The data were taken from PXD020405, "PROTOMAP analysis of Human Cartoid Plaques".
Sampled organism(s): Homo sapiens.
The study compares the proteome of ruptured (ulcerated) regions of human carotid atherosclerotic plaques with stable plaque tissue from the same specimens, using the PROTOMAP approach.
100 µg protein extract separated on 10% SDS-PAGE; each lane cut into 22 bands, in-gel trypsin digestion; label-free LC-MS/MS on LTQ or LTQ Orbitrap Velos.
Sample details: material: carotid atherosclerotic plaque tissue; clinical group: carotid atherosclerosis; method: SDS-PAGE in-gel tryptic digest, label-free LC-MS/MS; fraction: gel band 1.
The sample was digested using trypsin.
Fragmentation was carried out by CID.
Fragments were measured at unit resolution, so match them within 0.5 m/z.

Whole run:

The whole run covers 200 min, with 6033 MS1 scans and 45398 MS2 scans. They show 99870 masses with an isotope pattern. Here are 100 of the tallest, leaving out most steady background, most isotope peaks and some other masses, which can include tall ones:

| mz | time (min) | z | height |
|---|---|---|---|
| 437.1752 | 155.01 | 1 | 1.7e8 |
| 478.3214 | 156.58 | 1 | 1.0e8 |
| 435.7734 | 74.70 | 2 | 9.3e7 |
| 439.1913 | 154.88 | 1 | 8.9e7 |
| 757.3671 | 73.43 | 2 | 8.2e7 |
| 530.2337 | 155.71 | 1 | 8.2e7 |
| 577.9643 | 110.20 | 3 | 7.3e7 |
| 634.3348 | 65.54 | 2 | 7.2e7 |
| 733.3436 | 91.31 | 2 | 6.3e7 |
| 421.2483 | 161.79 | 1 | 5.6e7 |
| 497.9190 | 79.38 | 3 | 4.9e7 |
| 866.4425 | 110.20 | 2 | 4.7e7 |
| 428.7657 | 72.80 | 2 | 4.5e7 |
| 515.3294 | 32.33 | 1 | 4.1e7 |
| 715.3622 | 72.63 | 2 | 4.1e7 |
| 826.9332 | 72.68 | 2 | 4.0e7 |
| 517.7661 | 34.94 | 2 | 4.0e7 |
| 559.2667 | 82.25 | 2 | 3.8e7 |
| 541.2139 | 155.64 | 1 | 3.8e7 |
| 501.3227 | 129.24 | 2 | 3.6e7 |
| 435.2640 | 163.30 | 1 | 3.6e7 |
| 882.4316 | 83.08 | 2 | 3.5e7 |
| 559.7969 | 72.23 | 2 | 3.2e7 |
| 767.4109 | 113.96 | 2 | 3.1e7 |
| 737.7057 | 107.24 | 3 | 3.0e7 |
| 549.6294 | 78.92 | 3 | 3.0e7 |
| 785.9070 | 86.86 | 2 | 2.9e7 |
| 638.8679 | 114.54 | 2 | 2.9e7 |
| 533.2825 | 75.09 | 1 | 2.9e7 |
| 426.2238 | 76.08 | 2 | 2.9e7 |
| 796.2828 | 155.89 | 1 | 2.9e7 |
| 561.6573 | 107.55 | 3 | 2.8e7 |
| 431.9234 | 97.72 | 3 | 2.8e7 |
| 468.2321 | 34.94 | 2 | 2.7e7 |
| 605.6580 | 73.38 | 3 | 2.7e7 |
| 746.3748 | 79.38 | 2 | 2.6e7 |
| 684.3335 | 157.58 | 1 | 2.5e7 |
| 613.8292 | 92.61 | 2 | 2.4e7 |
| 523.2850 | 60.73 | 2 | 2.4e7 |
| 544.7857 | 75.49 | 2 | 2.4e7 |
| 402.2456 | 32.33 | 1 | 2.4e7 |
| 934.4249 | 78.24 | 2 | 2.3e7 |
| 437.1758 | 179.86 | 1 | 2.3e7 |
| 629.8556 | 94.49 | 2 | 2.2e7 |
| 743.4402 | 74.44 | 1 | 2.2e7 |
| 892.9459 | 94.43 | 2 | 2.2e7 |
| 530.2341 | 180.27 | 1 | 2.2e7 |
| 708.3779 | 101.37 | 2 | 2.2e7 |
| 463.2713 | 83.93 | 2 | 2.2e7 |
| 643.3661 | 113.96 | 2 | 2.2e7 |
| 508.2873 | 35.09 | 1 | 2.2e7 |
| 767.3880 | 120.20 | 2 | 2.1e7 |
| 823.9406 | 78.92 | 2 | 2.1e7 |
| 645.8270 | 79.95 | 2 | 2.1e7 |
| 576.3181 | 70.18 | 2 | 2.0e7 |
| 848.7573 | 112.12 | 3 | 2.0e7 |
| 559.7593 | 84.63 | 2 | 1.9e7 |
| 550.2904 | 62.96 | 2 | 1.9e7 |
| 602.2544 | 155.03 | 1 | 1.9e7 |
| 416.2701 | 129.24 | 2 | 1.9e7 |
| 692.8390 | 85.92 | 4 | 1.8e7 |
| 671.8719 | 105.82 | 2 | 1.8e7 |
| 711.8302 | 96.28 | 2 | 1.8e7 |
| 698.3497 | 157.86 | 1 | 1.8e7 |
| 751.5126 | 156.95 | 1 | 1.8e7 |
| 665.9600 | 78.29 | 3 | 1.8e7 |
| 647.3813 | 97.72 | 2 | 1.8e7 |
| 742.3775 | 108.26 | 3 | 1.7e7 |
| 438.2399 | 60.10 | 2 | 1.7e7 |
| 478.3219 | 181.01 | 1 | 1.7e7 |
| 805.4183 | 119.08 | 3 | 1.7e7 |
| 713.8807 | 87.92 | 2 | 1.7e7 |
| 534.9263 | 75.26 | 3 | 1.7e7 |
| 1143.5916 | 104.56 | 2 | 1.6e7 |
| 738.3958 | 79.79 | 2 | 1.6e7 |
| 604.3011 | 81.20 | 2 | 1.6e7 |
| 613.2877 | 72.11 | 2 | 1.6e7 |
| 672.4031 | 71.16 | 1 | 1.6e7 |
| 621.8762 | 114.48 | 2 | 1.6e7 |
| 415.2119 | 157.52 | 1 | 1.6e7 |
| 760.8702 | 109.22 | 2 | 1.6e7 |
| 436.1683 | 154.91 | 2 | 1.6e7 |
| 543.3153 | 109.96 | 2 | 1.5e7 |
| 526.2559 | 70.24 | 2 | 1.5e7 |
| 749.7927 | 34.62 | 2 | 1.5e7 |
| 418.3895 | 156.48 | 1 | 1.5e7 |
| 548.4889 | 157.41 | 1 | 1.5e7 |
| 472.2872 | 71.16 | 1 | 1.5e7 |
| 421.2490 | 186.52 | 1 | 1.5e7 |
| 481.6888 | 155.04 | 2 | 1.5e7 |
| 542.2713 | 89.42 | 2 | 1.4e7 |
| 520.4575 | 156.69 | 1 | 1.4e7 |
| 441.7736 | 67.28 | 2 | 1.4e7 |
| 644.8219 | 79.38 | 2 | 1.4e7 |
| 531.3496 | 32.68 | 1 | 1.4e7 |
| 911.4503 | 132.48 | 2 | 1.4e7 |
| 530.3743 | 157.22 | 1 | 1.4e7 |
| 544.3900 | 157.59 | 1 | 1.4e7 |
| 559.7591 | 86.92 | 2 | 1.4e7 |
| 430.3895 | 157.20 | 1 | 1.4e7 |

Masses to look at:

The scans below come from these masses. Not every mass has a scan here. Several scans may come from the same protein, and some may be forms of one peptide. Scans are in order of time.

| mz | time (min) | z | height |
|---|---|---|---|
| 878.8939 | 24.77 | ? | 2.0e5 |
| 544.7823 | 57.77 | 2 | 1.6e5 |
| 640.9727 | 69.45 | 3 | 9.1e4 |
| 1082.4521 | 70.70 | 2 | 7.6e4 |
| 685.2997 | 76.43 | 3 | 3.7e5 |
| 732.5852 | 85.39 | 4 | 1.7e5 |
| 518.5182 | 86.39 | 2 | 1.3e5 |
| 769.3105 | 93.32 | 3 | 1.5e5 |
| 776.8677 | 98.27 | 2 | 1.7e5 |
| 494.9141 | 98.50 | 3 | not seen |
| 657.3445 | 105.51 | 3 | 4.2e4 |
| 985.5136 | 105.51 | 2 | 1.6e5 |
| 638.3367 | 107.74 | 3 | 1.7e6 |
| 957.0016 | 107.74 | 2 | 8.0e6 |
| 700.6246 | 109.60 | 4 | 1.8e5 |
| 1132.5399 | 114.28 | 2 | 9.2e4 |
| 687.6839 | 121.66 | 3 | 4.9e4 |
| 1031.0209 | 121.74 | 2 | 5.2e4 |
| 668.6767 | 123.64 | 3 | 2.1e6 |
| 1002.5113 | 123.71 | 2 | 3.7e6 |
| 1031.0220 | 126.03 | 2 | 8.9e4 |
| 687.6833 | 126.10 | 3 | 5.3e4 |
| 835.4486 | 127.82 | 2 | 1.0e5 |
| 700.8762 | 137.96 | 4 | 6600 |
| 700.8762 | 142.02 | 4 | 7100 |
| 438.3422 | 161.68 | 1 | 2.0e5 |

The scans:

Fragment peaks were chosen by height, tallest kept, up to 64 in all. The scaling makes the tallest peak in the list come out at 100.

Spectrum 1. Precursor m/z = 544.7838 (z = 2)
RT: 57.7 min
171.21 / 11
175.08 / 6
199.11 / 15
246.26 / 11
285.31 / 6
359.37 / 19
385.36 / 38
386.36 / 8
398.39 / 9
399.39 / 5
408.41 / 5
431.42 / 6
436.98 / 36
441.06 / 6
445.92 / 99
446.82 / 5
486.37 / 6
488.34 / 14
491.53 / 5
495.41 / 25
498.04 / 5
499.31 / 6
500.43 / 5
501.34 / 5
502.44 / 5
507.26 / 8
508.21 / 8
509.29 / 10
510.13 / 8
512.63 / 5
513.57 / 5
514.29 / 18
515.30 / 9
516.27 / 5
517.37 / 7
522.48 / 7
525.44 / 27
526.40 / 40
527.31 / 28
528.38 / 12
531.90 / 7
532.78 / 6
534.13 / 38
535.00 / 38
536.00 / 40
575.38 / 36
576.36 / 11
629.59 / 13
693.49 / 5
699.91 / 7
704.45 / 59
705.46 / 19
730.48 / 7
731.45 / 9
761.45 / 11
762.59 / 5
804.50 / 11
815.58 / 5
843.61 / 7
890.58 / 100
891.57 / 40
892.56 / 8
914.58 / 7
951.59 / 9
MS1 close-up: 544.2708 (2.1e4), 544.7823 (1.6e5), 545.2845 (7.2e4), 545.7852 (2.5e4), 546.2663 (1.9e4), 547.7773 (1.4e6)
Peptide: VVE[+57.0215]ESELAR (70%)
Protein: Complement component C9 (C9, P02748), if the peptide is right
Ions assigned: 171.21 (a2), 175.08 (y1), 199.11 (b2), 246.26 (y2), 359.37 (y3), 385.36 (b3), 386.36 (b3 iso1), 445.92 (y7++), 488.34 (y4), 495.41 (y8++), 514.29 (b4), 536.00 (parent-H2O++), 575.38 (y5), 576.36 (y5 iso1), 704.45 (y6), 705.46 (y6 iso1), 730.48 (b6), 815.58 (a7), 843.61 (b7), 890.58 (y7), 891.57 (y7 iso1), 914.58 (b8)

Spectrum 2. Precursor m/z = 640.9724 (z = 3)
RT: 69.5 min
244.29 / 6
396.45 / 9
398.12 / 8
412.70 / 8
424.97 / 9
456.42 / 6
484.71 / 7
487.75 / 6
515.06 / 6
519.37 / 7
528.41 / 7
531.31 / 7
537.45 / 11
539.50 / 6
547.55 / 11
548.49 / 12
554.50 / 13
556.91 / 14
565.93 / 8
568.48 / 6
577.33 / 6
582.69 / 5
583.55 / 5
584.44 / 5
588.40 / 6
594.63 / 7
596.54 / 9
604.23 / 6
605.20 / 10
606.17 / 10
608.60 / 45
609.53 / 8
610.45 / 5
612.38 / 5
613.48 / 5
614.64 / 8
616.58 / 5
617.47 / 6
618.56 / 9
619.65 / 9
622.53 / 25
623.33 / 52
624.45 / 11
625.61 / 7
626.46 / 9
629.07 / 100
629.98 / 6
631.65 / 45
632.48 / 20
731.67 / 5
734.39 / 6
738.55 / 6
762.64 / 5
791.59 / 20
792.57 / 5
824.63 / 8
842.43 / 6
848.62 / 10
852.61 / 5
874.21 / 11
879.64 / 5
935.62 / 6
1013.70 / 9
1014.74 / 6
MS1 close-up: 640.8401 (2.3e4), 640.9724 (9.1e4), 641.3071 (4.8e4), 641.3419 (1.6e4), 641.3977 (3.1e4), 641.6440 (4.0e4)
Peptide: HTSVQTTSSGSGPFTD[+57.0215]VR (55%)
Protein: Fibronectin (FN1, P02751), if the peptide is right
Ions assigned: 396.45 (y6++), 424.97 (y7++), 537.45 (b11++), 547.55 (y4), 556.91 (b12-H2O++), 565.93 (b12++), 614.64 (b13++), 791.59 (y6), 792.57 (y6 iso1), 848.62 (y7), 874.21 (b17++), 935.62 (y8)

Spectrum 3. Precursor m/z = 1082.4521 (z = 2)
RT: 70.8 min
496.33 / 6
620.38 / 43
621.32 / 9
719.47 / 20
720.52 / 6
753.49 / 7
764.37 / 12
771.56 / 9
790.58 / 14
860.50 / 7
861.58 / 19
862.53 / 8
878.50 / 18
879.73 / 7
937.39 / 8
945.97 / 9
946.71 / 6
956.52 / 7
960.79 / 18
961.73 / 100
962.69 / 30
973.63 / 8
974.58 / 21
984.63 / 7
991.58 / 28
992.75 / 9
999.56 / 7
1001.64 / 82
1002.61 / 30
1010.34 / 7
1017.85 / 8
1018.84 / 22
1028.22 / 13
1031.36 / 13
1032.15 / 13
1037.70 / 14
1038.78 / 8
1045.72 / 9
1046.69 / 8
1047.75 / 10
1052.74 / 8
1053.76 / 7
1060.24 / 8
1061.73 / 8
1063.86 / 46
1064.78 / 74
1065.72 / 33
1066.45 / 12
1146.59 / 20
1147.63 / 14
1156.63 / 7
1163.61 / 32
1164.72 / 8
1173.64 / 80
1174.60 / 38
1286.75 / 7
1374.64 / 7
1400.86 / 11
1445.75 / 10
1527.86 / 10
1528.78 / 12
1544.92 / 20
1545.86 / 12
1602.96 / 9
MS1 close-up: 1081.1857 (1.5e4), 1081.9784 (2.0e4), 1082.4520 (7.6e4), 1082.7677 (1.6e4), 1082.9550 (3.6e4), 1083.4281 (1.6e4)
Peptide: LC[+57.0215]QC[+57.0215]SDNID[+57.0215]PNAVGNC[+57.0215]NR (90%)
Protein: Laminin subunit gamma-1 (LAMC1, P11047)
Ions assigned: 620.38 (y5), 621.32 (y5 iso1), 719.47 (y6), 720.52 (y6 iso1), 764.37 (b6), 790.58 (y7), 860.50 (b7-H2O), 861.58 (b7-NH3), 862.53 (b7-NH3 iso1), 878.50 (b7), 945.97 (y16++), 973.63 (b8-H2O), 974.58 (b8-NH3), 984.63 (y9-NH3), 991.58 (b8), 992.75 (b8 iso1), 1001.64 (y9), 1002.61 (y9 iso1), 1146.59 (b9-NH3), 1147.63 (b9-NH3 iso1), 1156.63 (y10-NH3), 1163.61 (b9), 1164.72 (b9 iso1), 1173.64 (y10), 1174.60 (y10 iso1), 1286.75 (y11), 1374.64 (b11), 1400.86 (y12), 1445.75 (b12), 1527.86 (b13-NH3), 1544.92 (b13), 1545.86 (b13 iso1), 1602.96 (y14)

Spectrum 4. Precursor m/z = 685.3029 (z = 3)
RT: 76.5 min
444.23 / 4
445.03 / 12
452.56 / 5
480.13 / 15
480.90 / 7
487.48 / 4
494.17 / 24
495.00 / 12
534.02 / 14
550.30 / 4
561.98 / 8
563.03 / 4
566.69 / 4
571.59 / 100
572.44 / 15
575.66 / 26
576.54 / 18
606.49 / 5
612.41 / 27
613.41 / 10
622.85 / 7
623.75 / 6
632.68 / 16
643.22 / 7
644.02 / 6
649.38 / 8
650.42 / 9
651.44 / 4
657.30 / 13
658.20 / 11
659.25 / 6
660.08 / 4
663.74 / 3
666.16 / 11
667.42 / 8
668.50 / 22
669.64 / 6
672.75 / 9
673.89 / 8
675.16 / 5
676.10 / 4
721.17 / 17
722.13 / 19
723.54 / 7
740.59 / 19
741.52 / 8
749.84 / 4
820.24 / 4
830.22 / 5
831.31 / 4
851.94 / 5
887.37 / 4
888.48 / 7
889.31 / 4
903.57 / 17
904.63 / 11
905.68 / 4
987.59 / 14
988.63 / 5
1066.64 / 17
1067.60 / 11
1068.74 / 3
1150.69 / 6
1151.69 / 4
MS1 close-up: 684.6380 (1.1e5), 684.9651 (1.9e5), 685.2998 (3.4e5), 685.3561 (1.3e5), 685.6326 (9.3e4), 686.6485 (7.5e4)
Peptide: [+42.0106]-M[+15.9949]SSFSYEPYYSTSYKR (75%)
Protein: Neurofilament light polypeptide (NEFL, P07196), if the peptide is right
Ions assigned: 657.30 (b10++), 723.54 (y6-H2O), 987.59 (b8), 988.63 (b8 iso1), 1150.69 (b9), 1151.69 (b9 iso1)

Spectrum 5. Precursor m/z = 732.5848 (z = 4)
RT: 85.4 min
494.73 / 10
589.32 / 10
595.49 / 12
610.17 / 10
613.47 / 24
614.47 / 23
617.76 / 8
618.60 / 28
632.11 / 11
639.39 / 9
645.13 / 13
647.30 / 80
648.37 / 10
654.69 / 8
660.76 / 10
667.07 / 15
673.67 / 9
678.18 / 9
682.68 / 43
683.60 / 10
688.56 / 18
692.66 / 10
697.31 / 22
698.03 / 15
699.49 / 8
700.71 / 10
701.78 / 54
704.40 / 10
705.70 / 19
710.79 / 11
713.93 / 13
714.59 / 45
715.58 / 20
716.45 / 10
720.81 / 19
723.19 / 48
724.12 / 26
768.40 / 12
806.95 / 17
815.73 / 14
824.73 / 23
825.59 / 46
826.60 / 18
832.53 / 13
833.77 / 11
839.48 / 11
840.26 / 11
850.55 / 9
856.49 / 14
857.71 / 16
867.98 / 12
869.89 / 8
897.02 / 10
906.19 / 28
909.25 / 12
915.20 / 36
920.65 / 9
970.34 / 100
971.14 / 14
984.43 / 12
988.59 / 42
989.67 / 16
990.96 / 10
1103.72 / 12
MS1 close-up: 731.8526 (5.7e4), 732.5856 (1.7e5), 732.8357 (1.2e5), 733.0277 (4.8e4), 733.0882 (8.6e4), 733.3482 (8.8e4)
Peptide: SPPEISHGVVAHM[+15.9949]SDSYQYGEEVTYK as its M+1 isotope (50%); SP[+15.9949]PEISHGVVAHMSDSYQ[+0.9840]YGEEVTYK (10%); SPP[+15.9949]EISHGVVAHMSDSYQ[+0.9840]YGEEVTYK (10%)
Protein: Complement factor H (CFH, P08603), if the peptide is right
Ions assigned (first sequence): 639.39 (y5), 647.30 (b18+++), 714.59 (b14-H2O++ or b20-H2O+++), 723.19 (b14++), 768.40 (y6), 825.59 (y7), 826.60 (y7 iso1), 906.19 (b17++), 915.20 (y24+++), 970.34 (b18++), 988.59 (y8), 989.67 (y8 iso1)

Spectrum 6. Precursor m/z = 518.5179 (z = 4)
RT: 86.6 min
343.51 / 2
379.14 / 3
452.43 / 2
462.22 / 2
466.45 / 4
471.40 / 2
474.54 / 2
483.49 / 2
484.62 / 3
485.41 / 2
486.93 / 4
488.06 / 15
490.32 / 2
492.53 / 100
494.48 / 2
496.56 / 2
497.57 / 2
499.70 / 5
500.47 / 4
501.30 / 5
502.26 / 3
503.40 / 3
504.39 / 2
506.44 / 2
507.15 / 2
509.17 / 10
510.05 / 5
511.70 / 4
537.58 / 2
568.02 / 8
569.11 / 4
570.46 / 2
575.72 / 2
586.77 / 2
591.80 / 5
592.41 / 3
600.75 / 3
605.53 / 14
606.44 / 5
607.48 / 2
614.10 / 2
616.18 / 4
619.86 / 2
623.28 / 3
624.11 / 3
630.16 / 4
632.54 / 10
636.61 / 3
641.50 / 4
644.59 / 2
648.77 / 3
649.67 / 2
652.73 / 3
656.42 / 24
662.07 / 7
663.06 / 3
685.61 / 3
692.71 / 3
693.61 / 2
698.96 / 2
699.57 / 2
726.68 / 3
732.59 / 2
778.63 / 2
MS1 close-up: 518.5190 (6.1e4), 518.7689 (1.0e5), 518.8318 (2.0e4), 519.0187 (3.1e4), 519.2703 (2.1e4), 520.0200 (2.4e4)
Peptide: no reliable match

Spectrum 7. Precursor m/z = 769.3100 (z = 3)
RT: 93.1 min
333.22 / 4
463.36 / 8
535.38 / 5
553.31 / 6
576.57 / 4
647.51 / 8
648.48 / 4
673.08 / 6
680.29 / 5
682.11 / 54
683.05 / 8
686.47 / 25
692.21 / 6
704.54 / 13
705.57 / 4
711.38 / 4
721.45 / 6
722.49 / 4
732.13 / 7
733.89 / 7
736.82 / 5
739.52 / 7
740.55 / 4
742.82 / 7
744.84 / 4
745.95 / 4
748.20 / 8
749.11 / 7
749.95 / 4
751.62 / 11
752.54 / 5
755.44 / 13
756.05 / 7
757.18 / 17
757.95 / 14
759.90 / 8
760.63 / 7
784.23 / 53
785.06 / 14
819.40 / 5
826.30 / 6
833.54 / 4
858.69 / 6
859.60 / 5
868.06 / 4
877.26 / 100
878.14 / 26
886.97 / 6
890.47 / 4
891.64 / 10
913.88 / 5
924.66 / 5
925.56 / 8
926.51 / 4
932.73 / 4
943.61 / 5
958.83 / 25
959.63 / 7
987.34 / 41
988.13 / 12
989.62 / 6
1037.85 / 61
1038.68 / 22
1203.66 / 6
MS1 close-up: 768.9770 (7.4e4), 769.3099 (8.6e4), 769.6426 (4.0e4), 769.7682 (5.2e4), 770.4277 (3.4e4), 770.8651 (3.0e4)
Peptide: C[+57.0215]ATGYWGFPN[+0.9840]C[+57.0215]RPC[+57.0215]DC[+57.0215]GAR (90%)
Protein: Laminin subunit alpha-5 (LAMA5, O15230)
Ions assigned: 333.22 (b3), 463.36 (y4), 553.31 (b5), 682.11 (y11++), 686.47 (y17-H2O+++), 756.05 (y12++), 784.23 (y13++), 877.26 (y14++), 925.56 (b8-H2O), 926.51 (b8-H2O iso1), 958.83 (y15++), 987.34 (y16++), 1037.85 (y17++)

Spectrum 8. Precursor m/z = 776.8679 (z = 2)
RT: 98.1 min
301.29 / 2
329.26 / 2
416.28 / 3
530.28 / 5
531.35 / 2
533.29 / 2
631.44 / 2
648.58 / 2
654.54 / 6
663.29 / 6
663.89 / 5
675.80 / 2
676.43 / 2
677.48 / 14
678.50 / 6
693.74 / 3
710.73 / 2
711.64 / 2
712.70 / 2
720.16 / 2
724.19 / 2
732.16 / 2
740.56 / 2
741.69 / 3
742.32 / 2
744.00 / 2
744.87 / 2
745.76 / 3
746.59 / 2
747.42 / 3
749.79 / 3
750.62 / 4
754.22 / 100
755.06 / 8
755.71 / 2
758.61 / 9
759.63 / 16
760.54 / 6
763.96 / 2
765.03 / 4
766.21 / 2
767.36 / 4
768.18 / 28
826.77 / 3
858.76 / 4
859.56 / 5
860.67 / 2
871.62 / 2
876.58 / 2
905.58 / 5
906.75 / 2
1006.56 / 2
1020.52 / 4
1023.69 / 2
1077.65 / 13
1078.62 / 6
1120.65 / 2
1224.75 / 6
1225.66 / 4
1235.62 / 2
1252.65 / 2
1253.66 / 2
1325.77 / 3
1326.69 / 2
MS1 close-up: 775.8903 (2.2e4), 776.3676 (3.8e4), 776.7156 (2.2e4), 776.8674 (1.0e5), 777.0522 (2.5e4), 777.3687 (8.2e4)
Peptide: LNTFGDEVFNDPK[+57.0215] (15%); LNTFGDEVFND[+57.0215]PK (10%)
The peaks do not settle the modification site.
Protein: Laminin subunit gamma-1 (LAMC1, P11047), if the peptide is right
Ions assigned (first sequence): 416.28 (y3), 631.44 (b6-NH3), 677.48 (y5), 678.50 (y5 iso1), 758.61 (y6-H2O), 759.63 (y6-NH3 or b7-H2O), 768.18 (parent-H2O++), 859.56 (b8-NH3), 860.67 (b8-NH3 iso1), 876.58 (b8), 905.58 (y7), 906.75 (y7 iso1), 1020.52 (y8), 1077.65 (y9), 1078.62 (y9 iso1), 1252.65 (b11), 1253.66 (b11 iso1), 1325.77 (y11), 1326.69 (y11 iso1)

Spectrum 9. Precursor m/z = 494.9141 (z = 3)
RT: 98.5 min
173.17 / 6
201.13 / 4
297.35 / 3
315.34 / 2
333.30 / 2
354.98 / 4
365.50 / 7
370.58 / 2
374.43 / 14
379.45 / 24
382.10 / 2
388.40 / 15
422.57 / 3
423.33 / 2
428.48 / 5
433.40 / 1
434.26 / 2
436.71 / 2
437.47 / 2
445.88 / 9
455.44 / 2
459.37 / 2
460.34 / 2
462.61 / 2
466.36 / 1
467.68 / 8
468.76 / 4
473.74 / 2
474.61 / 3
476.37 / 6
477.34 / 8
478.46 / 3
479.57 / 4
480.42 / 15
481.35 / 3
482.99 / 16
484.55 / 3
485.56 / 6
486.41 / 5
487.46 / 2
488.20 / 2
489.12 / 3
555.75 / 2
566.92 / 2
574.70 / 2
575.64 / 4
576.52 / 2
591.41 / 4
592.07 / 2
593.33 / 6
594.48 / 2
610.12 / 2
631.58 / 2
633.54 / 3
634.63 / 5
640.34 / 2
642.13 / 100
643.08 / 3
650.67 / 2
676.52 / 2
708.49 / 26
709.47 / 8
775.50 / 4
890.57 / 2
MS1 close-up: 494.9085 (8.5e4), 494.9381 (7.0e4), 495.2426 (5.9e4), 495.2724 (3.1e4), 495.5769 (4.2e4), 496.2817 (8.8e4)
Peptide: LATC[+57.0215]ETVDFWLK (90%)
Protein: Endosome/lysosome-associated apoptosis and autophagy regulator family member 2 (ELAPOR2, A8MWY0)
Ions assigned: 379.45 (b7-H2O++), 388.40 (b7++), 445.88 (b8++ or y7-H2O++), 593.33 (y4), 594.48 (y4 iso1), 708.49 (y5), 709.47 (y5 iso1), 775.50 (b7)

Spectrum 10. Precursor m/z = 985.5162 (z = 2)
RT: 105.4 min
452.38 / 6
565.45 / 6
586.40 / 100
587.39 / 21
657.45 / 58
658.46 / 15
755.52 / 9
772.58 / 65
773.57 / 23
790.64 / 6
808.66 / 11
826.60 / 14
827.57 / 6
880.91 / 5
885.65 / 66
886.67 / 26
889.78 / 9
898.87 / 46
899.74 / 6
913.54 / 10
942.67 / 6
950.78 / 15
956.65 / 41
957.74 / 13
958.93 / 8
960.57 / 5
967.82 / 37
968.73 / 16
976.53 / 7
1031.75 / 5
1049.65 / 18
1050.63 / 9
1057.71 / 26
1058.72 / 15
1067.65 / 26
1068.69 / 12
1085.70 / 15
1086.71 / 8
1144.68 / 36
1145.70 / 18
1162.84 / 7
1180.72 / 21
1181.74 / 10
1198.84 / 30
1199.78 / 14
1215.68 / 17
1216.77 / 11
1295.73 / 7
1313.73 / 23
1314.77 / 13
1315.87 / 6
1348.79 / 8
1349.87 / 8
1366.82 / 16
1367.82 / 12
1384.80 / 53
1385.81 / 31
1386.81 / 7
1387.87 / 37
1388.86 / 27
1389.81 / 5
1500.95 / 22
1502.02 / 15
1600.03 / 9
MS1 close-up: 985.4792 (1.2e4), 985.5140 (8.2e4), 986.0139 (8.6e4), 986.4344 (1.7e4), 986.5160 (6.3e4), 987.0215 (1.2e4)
Peptide: SSPVVID[+57.0215]ASTAIDAPSNLR (90%)
Protein: Fibronectin (FN1, P02751)
Ions assigned: 452.38 (b5-H2O), 565.45 (b6-H2O), 586.40 (y5), 587.39 (y5 iso1), 657.45 (y6), 658.46 (y6 iso1), 755.52 (b7), 772.58 (y7), 773.57 (y7 iso1), 808.66 (b8-H2O), 826.60 (b8), 827.57 (b8 iso1), 885.65 (y8), 886.67 (y8 iso1), 889.78 (y17-H2O++), 898.87 (y17++), 913.54 (b9), 956.65 (y9), 957.74 (y9 iso1), 976.53 (parent-H2O++), 1057.71 (y10), 1058.72 (y10 iso1), 1067.65 (b11-H2O), 1068.69 (b11-H2O iso1), 1085.70 (b11), 1086.71 (b11 iso1), 1144.68 (y11), 1145.70 (y11 iso1), 1180.72 (b12-H2O), 1181.74 (b12-H2O iso1), 1198.84 (b12), 1199.78 (b12 iso1), 1215.68 (y12), 1216.77 (y12 iso1), 1295.73 (b13-H2O), 1313.73 (b13), 1314.77 (b13 iso1), 1366.82 (b14-H2O), 1367.82 (b14-H2O iso1), 1384.80 (b14), 1385.81 (b14 iso1), 1387.87 (y13), 1388.86 (y13 iso1), 1500.95 (y14), 1502.02 (y14 iso1), 1600.03 (y15)

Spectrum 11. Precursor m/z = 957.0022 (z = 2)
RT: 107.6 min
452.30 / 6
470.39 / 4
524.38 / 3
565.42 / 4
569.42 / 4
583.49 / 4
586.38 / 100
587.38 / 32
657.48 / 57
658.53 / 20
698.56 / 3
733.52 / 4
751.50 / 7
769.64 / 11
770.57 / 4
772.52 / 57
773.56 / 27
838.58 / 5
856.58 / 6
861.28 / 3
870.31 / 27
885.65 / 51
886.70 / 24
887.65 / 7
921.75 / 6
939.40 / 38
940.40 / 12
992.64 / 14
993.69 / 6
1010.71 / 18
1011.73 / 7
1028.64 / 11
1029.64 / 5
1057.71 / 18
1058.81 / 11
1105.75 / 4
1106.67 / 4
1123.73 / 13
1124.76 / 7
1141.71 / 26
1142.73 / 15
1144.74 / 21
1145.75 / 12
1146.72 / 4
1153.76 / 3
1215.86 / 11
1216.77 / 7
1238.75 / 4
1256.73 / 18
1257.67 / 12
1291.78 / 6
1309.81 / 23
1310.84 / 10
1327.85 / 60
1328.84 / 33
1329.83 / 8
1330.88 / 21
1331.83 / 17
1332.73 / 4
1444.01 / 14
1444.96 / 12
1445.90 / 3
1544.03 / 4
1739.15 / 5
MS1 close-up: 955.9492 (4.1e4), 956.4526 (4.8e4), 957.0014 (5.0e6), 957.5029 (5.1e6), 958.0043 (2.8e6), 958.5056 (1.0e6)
Against scan 10, this peptide measures about 57.03 Da lighter. Recurring here: that scan's y5, y6, y7, y8, y10, y11 and y12. Moved by the same mass: scan 10's b7 to 698.56, b8 to 769.64, b9 to 856.58, b11 to 1028.64, b12 to 1141.71.
Peptide: SSPVVIDASTAIDAPSNLR (99%)
Protein: Fibronectin (FN1, P02751)
Ions assigned: 452.30 (b5-H2O), 470.39 (b5), 565.42 (b6-H2O), 569.42 (y5-NH3), 583.49 (b6), 586.38 (y5), 587.38 (y5 iso1), 657.48 (y6), 658.53 (y6 iso1), 698.56 (b7), 751.50 (b8-H2O), 769.64 (b8), 770.57 (b8 iso1), 772.52 (y7), 773.56 (y7 iso1), 838.58 (b9-H2O), 856.58 (b9), 870.31 (y17++), 885.65 (y8), 886.70 (y8 iso1), 1010.71 (b11-H2O), 1011.73 (b11-H2O iso1), 1028.64 (b11), 1029.64 (b11 iso1), 1057.71 (y10), 1058.81 (y10 iso1), 1123.73 (b12-H2O), 1141.71 (b12), 1142.73 (b12 iso1), 1144.74 (y11), 1145.75 (y11 iso1), 1215.86 (y12), 1216.77 (y12 iso1), 1238.75 (b13-H2O), 1256.73 (b13), 1257.67 (b13 iso1), 1309.81 (b14-H2O), 1310.84 (b14-H2O iso1), 1327.85 (b14), 1328.84 (b14 iso1), 1330.88 (y13), 1331.83 (y13 iso1), 1444.01 (y14), 1444.96 (y14 iso1)

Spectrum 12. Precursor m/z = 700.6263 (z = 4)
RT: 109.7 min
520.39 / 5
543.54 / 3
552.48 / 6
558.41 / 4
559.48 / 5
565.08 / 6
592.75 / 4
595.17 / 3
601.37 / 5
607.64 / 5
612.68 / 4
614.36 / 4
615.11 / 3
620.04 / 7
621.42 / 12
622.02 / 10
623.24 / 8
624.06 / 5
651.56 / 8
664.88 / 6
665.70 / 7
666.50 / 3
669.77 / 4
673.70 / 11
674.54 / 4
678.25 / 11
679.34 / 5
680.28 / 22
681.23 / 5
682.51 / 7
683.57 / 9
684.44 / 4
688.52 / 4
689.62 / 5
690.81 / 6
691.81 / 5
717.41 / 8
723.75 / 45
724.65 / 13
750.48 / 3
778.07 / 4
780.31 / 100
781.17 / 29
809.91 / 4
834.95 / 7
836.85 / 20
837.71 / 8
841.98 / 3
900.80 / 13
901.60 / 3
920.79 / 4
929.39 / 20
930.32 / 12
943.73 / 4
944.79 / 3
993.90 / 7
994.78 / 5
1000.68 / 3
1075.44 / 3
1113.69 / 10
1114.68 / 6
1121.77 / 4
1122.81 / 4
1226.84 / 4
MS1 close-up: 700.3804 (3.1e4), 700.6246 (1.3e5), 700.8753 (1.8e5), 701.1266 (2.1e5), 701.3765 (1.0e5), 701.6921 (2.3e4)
Peptide: GLKPGVVYEGQLISIQQYGHQEVTR (90%)
Protein: Fibronectin (FN1, P02751)
Ions assigned: 552.48 (b6), 621.42 (b12++), 651.56 (b7), 678.25 (b13++), 680.28 (y11++), 717.41 (y18+++ or b20-H2O+++), 723.75 (y12++ or b20+++), 780.31 (y13++), 836.85 (y14++), 900.80 (y15++), 929.39 (y16++), 1000.68 (b10)

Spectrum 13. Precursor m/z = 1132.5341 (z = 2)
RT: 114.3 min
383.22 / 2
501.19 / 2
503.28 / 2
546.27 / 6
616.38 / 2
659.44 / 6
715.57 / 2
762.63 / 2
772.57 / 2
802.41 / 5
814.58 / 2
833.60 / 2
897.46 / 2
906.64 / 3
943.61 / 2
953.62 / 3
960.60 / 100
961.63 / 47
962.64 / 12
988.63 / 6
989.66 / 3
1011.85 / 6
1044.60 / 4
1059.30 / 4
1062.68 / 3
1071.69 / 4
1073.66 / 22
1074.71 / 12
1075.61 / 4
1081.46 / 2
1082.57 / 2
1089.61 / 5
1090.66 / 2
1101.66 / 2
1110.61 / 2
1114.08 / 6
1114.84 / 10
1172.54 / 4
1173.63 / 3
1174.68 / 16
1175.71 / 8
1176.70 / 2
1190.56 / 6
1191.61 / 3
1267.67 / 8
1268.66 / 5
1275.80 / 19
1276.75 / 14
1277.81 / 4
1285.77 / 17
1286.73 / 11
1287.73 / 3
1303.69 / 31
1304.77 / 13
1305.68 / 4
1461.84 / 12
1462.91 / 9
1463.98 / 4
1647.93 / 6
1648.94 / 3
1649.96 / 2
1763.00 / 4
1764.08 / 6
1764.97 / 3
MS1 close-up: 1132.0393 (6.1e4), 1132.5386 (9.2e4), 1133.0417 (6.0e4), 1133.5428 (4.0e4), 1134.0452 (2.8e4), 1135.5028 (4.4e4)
Peptide: IQC[+57.0215]VDGEWTTLPTC[+57.0215]VEQVK as its M+1 isotope (80%); IQC[+57.0215]VDGEWTTLPTC[+57.0215]VEQ[+0.9840]VK (5%)
Deamidation and a 13C precursor both add about 1 Da.
Protein: Complement factor H-related protein 5 (CFHR5, Q9BXR6)
Ions assigned (first sequence): 503.28 (y4), 616.38 (b5), 802.41 (b7), 943.61 (y8-NH3), 960.60 (y8), 961.63 (y8 iso1), 988.63 (b8), 989.66 (b8 iso1), 1071.69 (b9-H2O), 1073.66 (y9), 1074.71 (y9 iso1), 1089.61 (b9), 1090.66 (b9 iso1), 1172.54 (b10-H2O), 1174.68 (y10), 1175.71 (y10 iso1), 1190.56 (b10), 1191.61 (b10 iso1), 1275.80 (y11), 1276.75 (y11 iso1), 1285.77 (b11-H2O), 1286.73 (b11-H2O iso1), 1303.69 (b11), 1304.77 (b11 iso1), 1461.84 (y12), 1462.91 (y12 iso1), 1647.93 (y14), 1648.94 (y14 iso1), 1763.00 (y15)

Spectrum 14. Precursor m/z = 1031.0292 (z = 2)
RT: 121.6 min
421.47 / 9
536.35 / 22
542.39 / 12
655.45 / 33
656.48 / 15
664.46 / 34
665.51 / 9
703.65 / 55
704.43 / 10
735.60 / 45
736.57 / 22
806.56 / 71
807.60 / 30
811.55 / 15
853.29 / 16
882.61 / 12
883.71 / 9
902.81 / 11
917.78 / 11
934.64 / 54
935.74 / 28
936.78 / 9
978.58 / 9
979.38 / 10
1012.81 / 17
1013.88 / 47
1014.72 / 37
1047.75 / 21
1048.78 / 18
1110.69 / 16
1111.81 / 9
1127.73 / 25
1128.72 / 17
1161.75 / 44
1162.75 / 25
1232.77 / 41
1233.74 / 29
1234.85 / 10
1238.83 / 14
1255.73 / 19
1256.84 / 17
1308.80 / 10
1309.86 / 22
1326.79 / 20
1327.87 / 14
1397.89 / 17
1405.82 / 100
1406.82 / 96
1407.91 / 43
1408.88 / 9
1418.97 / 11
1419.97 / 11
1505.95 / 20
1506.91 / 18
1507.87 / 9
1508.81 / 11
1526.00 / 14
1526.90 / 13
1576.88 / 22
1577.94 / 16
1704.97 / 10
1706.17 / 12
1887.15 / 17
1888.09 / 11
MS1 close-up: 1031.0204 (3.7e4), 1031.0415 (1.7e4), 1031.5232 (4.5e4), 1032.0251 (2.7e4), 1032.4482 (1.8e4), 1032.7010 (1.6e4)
Peptide: GSLVQASE[+57.0215]ANLQAAQDFVR (90%)
Protein: Inter-alpha-trypsin inhibitor heavy chain H1 (ITIH1, P19827)
Ions assigned: 421.47 (y3), 536.35 (y4), 664.46 (y5), 665.51 (y5 iso1), 735.60 (y6), 736.57 (y6 iso1), 806.56 (y7), 807.60 (y7 iso1), 811.55 (b8-H2O), 853.29 (y15++), 882.61 (b9-H2O), 902.81 (y16++), 934.64 (y8), 935.74 (y8 iso1), 1047.75 (y9), 1110.69 (b11-NH3), 1111.81 (b11-NH3 iso1), 1127.73 (b11), 1128.72 (b11 iso1), 1161.75 (y10), 1162.75 (y10 iso1), 1232.77 (y11), 1233.74 (y11 iso1), 1238.83 (b12-NH3), 1255.73 (b12), 1256.84 (b12 iso1), 1308.80 (b13-H2O), 1309.86 (b13-NH3), 1326.79 (b13), 1327.87 (b13 iso1), 1397.89 (b14), 1418.97 (y12), 1419.97 (y12 iso1), 1505.95 (y13), 1506.91 (y13 iso1), 1508.81 (b15-NH3), 1526.00 (b15), 1526.90 (b15 iso1), 1576.88 (y14), 1577.94 (y14 iso1), 1704.97 (y15), 1706.17 (y15 iso1), 1887.15 (b18), 1888.09 (b18 iso1)

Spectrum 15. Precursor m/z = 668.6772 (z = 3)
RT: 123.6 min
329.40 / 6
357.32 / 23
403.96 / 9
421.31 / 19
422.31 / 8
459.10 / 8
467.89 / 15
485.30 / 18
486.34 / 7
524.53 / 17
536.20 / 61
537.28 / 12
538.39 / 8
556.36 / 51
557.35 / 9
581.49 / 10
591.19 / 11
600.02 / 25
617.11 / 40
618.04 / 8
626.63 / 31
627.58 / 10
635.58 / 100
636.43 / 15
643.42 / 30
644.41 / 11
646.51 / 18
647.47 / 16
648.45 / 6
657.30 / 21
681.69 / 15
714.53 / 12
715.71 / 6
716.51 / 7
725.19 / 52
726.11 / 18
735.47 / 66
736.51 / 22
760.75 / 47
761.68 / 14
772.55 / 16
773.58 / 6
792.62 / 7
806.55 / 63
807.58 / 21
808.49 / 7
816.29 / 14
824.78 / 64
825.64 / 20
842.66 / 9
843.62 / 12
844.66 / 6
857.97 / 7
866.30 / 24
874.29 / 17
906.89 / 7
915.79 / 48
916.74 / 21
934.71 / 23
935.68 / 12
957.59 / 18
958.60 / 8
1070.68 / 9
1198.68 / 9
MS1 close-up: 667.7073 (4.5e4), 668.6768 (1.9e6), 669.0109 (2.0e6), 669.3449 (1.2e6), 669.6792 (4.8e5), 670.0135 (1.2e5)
Relative to scan 14, this peptide measures about 57.03 Da lighter. Recurring here: that scan's y3, y6 and y7. Moved by the same mass, divided by the ion's charge: scan 14's b11 to 1070.68, b12 to 1198.68, y15++ to 824.78, y16++ to 874.29.
Peptide: GSLVQASEANLQAAQDFVR (99%)
Protein: Inter-alpha-trypsin inhibitor heavy chain H1 (ITIH1, P19827)
Ions assigned: 357.32 (b4), 403.96 (y7++), 421.31 (y3), 467.89 (y8++), 485.30 (b5), 486.34 (b5 iso1), 524.53 (y9++), 536.20 (b11++ or y4), 556.36 (b6), 557.35 (b6 iso1), 581.49 (y10++), 600.02 (b12++), 617.11 (y11++), 626.63 (b13-H2O++), 635.58 (b13++), 643.42 (b7), 644.41 (b7 iso1), 681.69 (y12++), 725.19 (y13++), 735.47 (y6), 736.51 (y6 iso1), 760.75 (y14++), 772.55 (b8), 773.58 (b8 iso1), 792.62 (b16++), 806.55 (y7), 807.58 (y7 iso1), 824.78 (y15++), 843.62 (b9), 844.66 (b9 iso1), 866.30 (b17++), 874.29 (y16++), 915.79 (b18++), 957.59 (b10), 958.60 (b10 iso1), 1070.68 (b11), 1198.68 (b12)

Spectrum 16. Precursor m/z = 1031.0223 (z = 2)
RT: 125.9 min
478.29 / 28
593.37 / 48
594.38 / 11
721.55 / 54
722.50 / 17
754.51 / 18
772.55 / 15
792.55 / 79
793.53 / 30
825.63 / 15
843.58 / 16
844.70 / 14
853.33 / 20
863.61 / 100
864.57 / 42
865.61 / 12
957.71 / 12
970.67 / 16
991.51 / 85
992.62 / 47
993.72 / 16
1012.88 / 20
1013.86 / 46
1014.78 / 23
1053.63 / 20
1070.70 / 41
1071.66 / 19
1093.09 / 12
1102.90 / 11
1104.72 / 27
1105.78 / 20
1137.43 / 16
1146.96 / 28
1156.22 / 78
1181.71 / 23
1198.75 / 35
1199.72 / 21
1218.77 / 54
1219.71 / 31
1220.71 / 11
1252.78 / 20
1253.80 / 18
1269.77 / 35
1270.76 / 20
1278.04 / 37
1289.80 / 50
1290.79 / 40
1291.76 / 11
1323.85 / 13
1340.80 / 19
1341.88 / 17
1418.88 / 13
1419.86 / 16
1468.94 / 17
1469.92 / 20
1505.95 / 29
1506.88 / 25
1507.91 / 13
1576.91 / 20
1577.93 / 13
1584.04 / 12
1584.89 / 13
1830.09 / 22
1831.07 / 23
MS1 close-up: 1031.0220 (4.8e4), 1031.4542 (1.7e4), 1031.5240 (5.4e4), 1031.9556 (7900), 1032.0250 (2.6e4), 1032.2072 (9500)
Peptide: no reliable match

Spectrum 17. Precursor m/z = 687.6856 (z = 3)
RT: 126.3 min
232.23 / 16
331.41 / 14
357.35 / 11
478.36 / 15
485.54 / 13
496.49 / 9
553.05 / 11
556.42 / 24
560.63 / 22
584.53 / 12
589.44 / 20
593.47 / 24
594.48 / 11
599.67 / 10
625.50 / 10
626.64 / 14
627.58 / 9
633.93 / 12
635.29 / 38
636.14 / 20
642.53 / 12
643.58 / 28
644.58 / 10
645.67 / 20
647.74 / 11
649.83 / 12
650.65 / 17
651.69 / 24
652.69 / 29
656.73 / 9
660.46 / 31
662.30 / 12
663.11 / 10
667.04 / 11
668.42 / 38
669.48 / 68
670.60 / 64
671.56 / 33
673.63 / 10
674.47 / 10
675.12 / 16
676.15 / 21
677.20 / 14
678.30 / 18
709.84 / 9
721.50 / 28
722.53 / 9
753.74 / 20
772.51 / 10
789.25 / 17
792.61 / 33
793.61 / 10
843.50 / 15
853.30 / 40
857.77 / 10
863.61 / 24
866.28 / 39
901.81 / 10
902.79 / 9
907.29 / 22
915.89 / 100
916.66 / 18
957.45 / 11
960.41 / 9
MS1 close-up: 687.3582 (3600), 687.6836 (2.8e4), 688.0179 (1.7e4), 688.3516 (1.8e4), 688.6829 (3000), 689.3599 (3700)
Peptide: no peptide assigned

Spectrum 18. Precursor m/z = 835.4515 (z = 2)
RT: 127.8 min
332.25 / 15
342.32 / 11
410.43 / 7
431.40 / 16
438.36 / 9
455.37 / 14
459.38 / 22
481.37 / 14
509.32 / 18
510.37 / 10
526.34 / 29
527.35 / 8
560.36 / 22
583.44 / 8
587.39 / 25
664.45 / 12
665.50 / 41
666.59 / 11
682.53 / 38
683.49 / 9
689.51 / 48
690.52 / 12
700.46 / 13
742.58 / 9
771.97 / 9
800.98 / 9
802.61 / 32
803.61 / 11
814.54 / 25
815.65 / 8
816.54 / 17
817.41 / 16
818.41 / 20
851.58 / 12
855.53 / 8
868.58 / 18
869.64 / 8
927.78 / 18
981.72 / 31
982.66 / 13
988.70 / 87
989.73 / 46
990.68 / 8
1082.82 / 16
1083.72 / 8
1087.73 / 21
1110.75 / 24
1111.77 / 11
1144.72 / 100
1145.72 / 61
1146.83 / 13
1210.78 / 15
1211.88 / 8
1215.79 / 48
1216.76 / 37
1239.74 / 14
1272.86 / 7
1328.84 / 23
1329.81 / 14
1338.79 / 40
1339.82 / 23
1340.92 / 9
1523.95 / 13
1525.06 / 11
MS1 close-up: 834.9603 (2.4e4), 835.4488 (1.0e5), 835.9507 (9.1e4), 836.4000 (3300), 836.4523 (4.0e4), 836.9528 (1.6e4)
Peptide: SPLVMDVLNIQGVQR as its M+1 isotope (30%); SPLVMDVLN[+0.9840]IQGVQR (5%)
Deamidation and a 13C precursor both add about 1 Da.
Protein: Cytoplasmic dynein 1 heavy chain 1 (DYNC1H1, Q14204), if the peptide is right
Ions assigned (first sequence): 459.38 (y4), 587.39 (y5), 682.53 (y6-H2O), 683.49 (y6-H2O iso1), 700.46 (y6), 742.58 (b7), 814.54 (y7), 815.65 (y7 iso1), 855.53 (b8), 927.78 (y8), 1082.82 (b10), 1083.72 (b10 iso1), 1210.78 (b11), 1211.88 (b11 iso1), 1272.86 (y11)

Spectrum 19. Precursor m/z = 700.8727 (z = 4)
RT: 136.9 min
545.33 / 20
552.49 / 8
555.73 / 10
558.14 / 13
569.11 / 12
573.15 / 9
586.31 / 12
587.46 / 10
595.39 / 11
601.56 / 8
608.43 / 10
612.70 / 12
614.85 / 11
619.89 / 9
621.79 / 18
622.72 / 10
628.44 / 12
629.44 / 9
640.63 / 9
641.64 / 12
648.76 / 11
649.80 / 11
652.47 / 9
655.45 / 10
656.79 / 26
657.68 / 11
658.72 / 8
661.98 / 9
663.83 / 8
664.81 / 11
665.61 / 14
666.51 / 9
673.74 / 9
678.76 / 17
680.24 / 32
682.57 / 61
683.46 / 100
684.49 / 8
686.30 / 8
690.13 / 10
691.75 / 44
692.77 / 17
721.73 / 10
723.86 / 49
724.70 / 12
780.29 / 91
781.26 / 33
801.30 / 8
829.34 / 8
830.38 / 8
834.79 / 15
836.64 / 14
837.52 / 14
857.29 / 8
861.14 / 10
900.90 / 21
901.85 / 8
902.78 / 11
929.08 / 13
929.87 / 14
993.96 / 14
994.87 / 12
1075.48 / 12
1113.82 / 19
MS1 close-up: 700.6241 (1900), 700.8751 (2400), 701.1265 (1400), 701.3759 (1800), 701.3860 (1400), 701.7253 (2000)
Peptide: GLKPGVVYEGQLISIQ[+0.9840]QYGHQEVTR (20%); GLKPGVVYEGQLISIQQ[+0.9840]YGHQEVTR (20%); GLKPGVVYEGQLISIQQYGHQ[+0.9840]EVTR (15%)
The peaks do not settle the modification site.
Protein: Fibronectin (FN1, P02751), if the peptide is right
Ions assigned (first sequence): 680.24 (y11++), 721.73 (b14++), 723.86 (y12++), 780.29 (y13++), 900.90 (y15++), 993.96 (y17++), 1075.48 (y18++)

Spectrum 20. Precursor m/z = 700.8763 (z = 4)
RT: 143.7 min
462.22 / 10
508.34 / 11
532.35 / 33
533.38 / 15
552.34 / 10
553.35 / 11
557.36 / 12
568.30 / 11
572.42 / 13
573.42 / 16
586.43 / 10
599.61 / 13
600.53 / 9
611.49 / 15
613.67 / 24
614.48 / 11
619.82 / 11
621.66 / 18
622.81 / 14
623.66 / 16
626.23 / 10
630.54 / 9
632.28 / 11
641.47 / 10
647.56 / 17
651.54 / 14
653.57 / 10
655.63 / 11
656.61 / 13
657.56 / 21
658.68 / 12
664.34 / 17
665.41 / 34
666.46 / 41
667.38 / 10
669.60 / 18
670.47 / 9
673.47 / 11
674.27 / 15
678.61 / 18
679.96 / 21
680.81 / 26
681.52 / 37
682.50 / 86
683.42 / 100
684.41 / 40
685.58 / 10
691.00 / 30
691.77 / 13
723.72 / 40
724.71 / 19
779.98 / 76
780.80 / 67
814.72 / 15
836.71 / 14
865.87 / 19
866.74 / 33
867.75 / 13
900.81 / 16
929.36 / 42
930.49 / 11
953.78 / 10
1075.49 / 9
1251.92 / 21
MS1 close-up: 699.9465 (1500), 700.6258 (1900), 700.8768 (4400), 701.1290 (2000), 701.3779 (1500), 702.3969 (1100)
Peptide: GLKPGVVYEGQLISIQQYGHQEVTR as its M+1 isotope (65%); GLKPGVVYEGQ[+0.9840]LISIQQYGHQEVTR (15%)
Protein: Fibronectin (FN1, P02751), if the peptide is right
Ions assigned (first sequence): 552.34 (b6), 621.66 (b12++), 632.28 (y5), 651.54 (b7), 679.96 (y11++), 723.72 (y12++ or b20+++), 779.98 (y13++), 836.71 (y14++), 900.81 (y15++), 929.36 (y16++), 1075.49 (y18++ or b20-H2O++)

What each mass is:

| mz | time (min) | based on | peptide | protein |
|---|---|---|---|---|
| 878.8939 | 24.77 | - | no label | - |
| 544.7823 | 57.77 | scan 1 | VVE[+57.0215]ESELAR (uncertain) | C9, if the peptide is right |
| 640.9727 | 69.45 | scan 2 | HTSVQTTSSGSGPFTD[+57.0215]VR (uncertain) | FN1, if the peptide is right |
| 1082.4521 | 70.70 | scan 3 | LC[+57.0215]QC[+57.0215]SDNID[+57.0215]PNAVGNC[+57.0215]NR | LAMC1 |
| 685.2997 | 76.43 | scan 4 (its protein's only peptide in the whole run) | [+42.0106]-M[+15.9949]SSFSYEPYYSTSYKR (uncertain) | NEFL, if the peptide is right (rests on one peptide) |
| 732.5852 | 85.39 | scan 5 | SPPEISHGVVAHM[+15.9949]SDSYQYGEEVTYK as its M+1 isotope (only a guess) | CFH, if the peptide is right |
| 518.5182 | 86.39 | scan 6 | no label | - |
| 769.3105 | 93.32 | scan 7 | C[+57.0215]ATGYWGFPN[+0.9840]C[+57.0215]RPC[+57.0215]DC[+57.0215]GAR | LAMA5 |
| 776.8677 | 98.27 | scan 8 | LNTFGDEVFNDPK[+57.0215] (only a guess) | LAMC1, if the peptide is right |
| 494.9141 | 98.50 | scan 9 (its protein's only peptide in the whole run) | LATC[+57.0215]ETVDFWLK | ELAPOR2 (rests on one peptide) |
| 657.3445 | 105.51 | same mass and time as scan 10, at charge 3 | SSPVVID[+57.0215]ASTAIDAPSNLR | FN1 |
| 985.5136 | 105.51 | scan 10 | SSPVVID[+57.0215]ASTAIDAPSNLR | FN1 |
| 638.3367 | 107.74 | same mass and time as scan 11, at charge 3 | SSPVVIDASTAIDAPSNLR | FN1 |
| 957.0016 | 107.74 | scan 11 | SSPVVIDASTAIDAPSNLR | FN1 |
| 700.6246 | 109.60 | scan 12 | GLKPGVVYEGQLISIQQYGHQEVTR | FN1 |
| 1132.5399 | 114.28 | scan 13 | IQC[+57.0215]VDGEWTTLPTC[+57.0215]VEQVK as its M+1 isotope (uncertain) | CFHR5 |
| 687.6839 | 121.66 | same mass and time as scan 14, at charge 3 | GSLVQASE[+57.0215]ANLQAAQDFVR | ITIH1 |
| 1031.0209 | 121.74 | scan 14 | GSLVQASE[+57.0215]ANLQAAQDFVR | ITIH1 |
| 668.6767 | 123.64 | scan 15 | GSLVQASEANLQAAQDFVR | ITIH1 |
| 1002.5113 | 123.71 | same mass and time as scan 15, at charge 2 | GSLVQASEANLQAAQDFVR | ITIH1 |
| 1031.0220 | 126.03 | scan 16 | no label | - |
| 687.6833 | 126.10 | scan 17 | no label | - |
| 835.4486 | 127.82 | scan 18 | SPLVMDVLNIQGVQR as its M+1 isotope (only a guess) | DYNC1H1, if the peptide is right |
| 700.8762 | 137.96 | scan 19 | GLKPGVVYEGQLISIQ[+0.9840]QYGHQEVTR (only a guess) | FN1, if the peptide is right |
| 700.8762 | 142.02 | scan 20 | GLKPGVVYEGQLISIQQYGHQEVTR as its M+1 isotope (uncertain) | FN1, if the peptide is right |
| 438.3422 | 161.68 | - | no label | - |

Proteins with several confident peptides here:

- Scans 10, 11 and 12: 2 peptides of Fibronectin (FN1, P02751). These scans cover residues 670-694 and 1983-2001 of its 2477 residues. Scans 2, 19 and 20 may belong here too.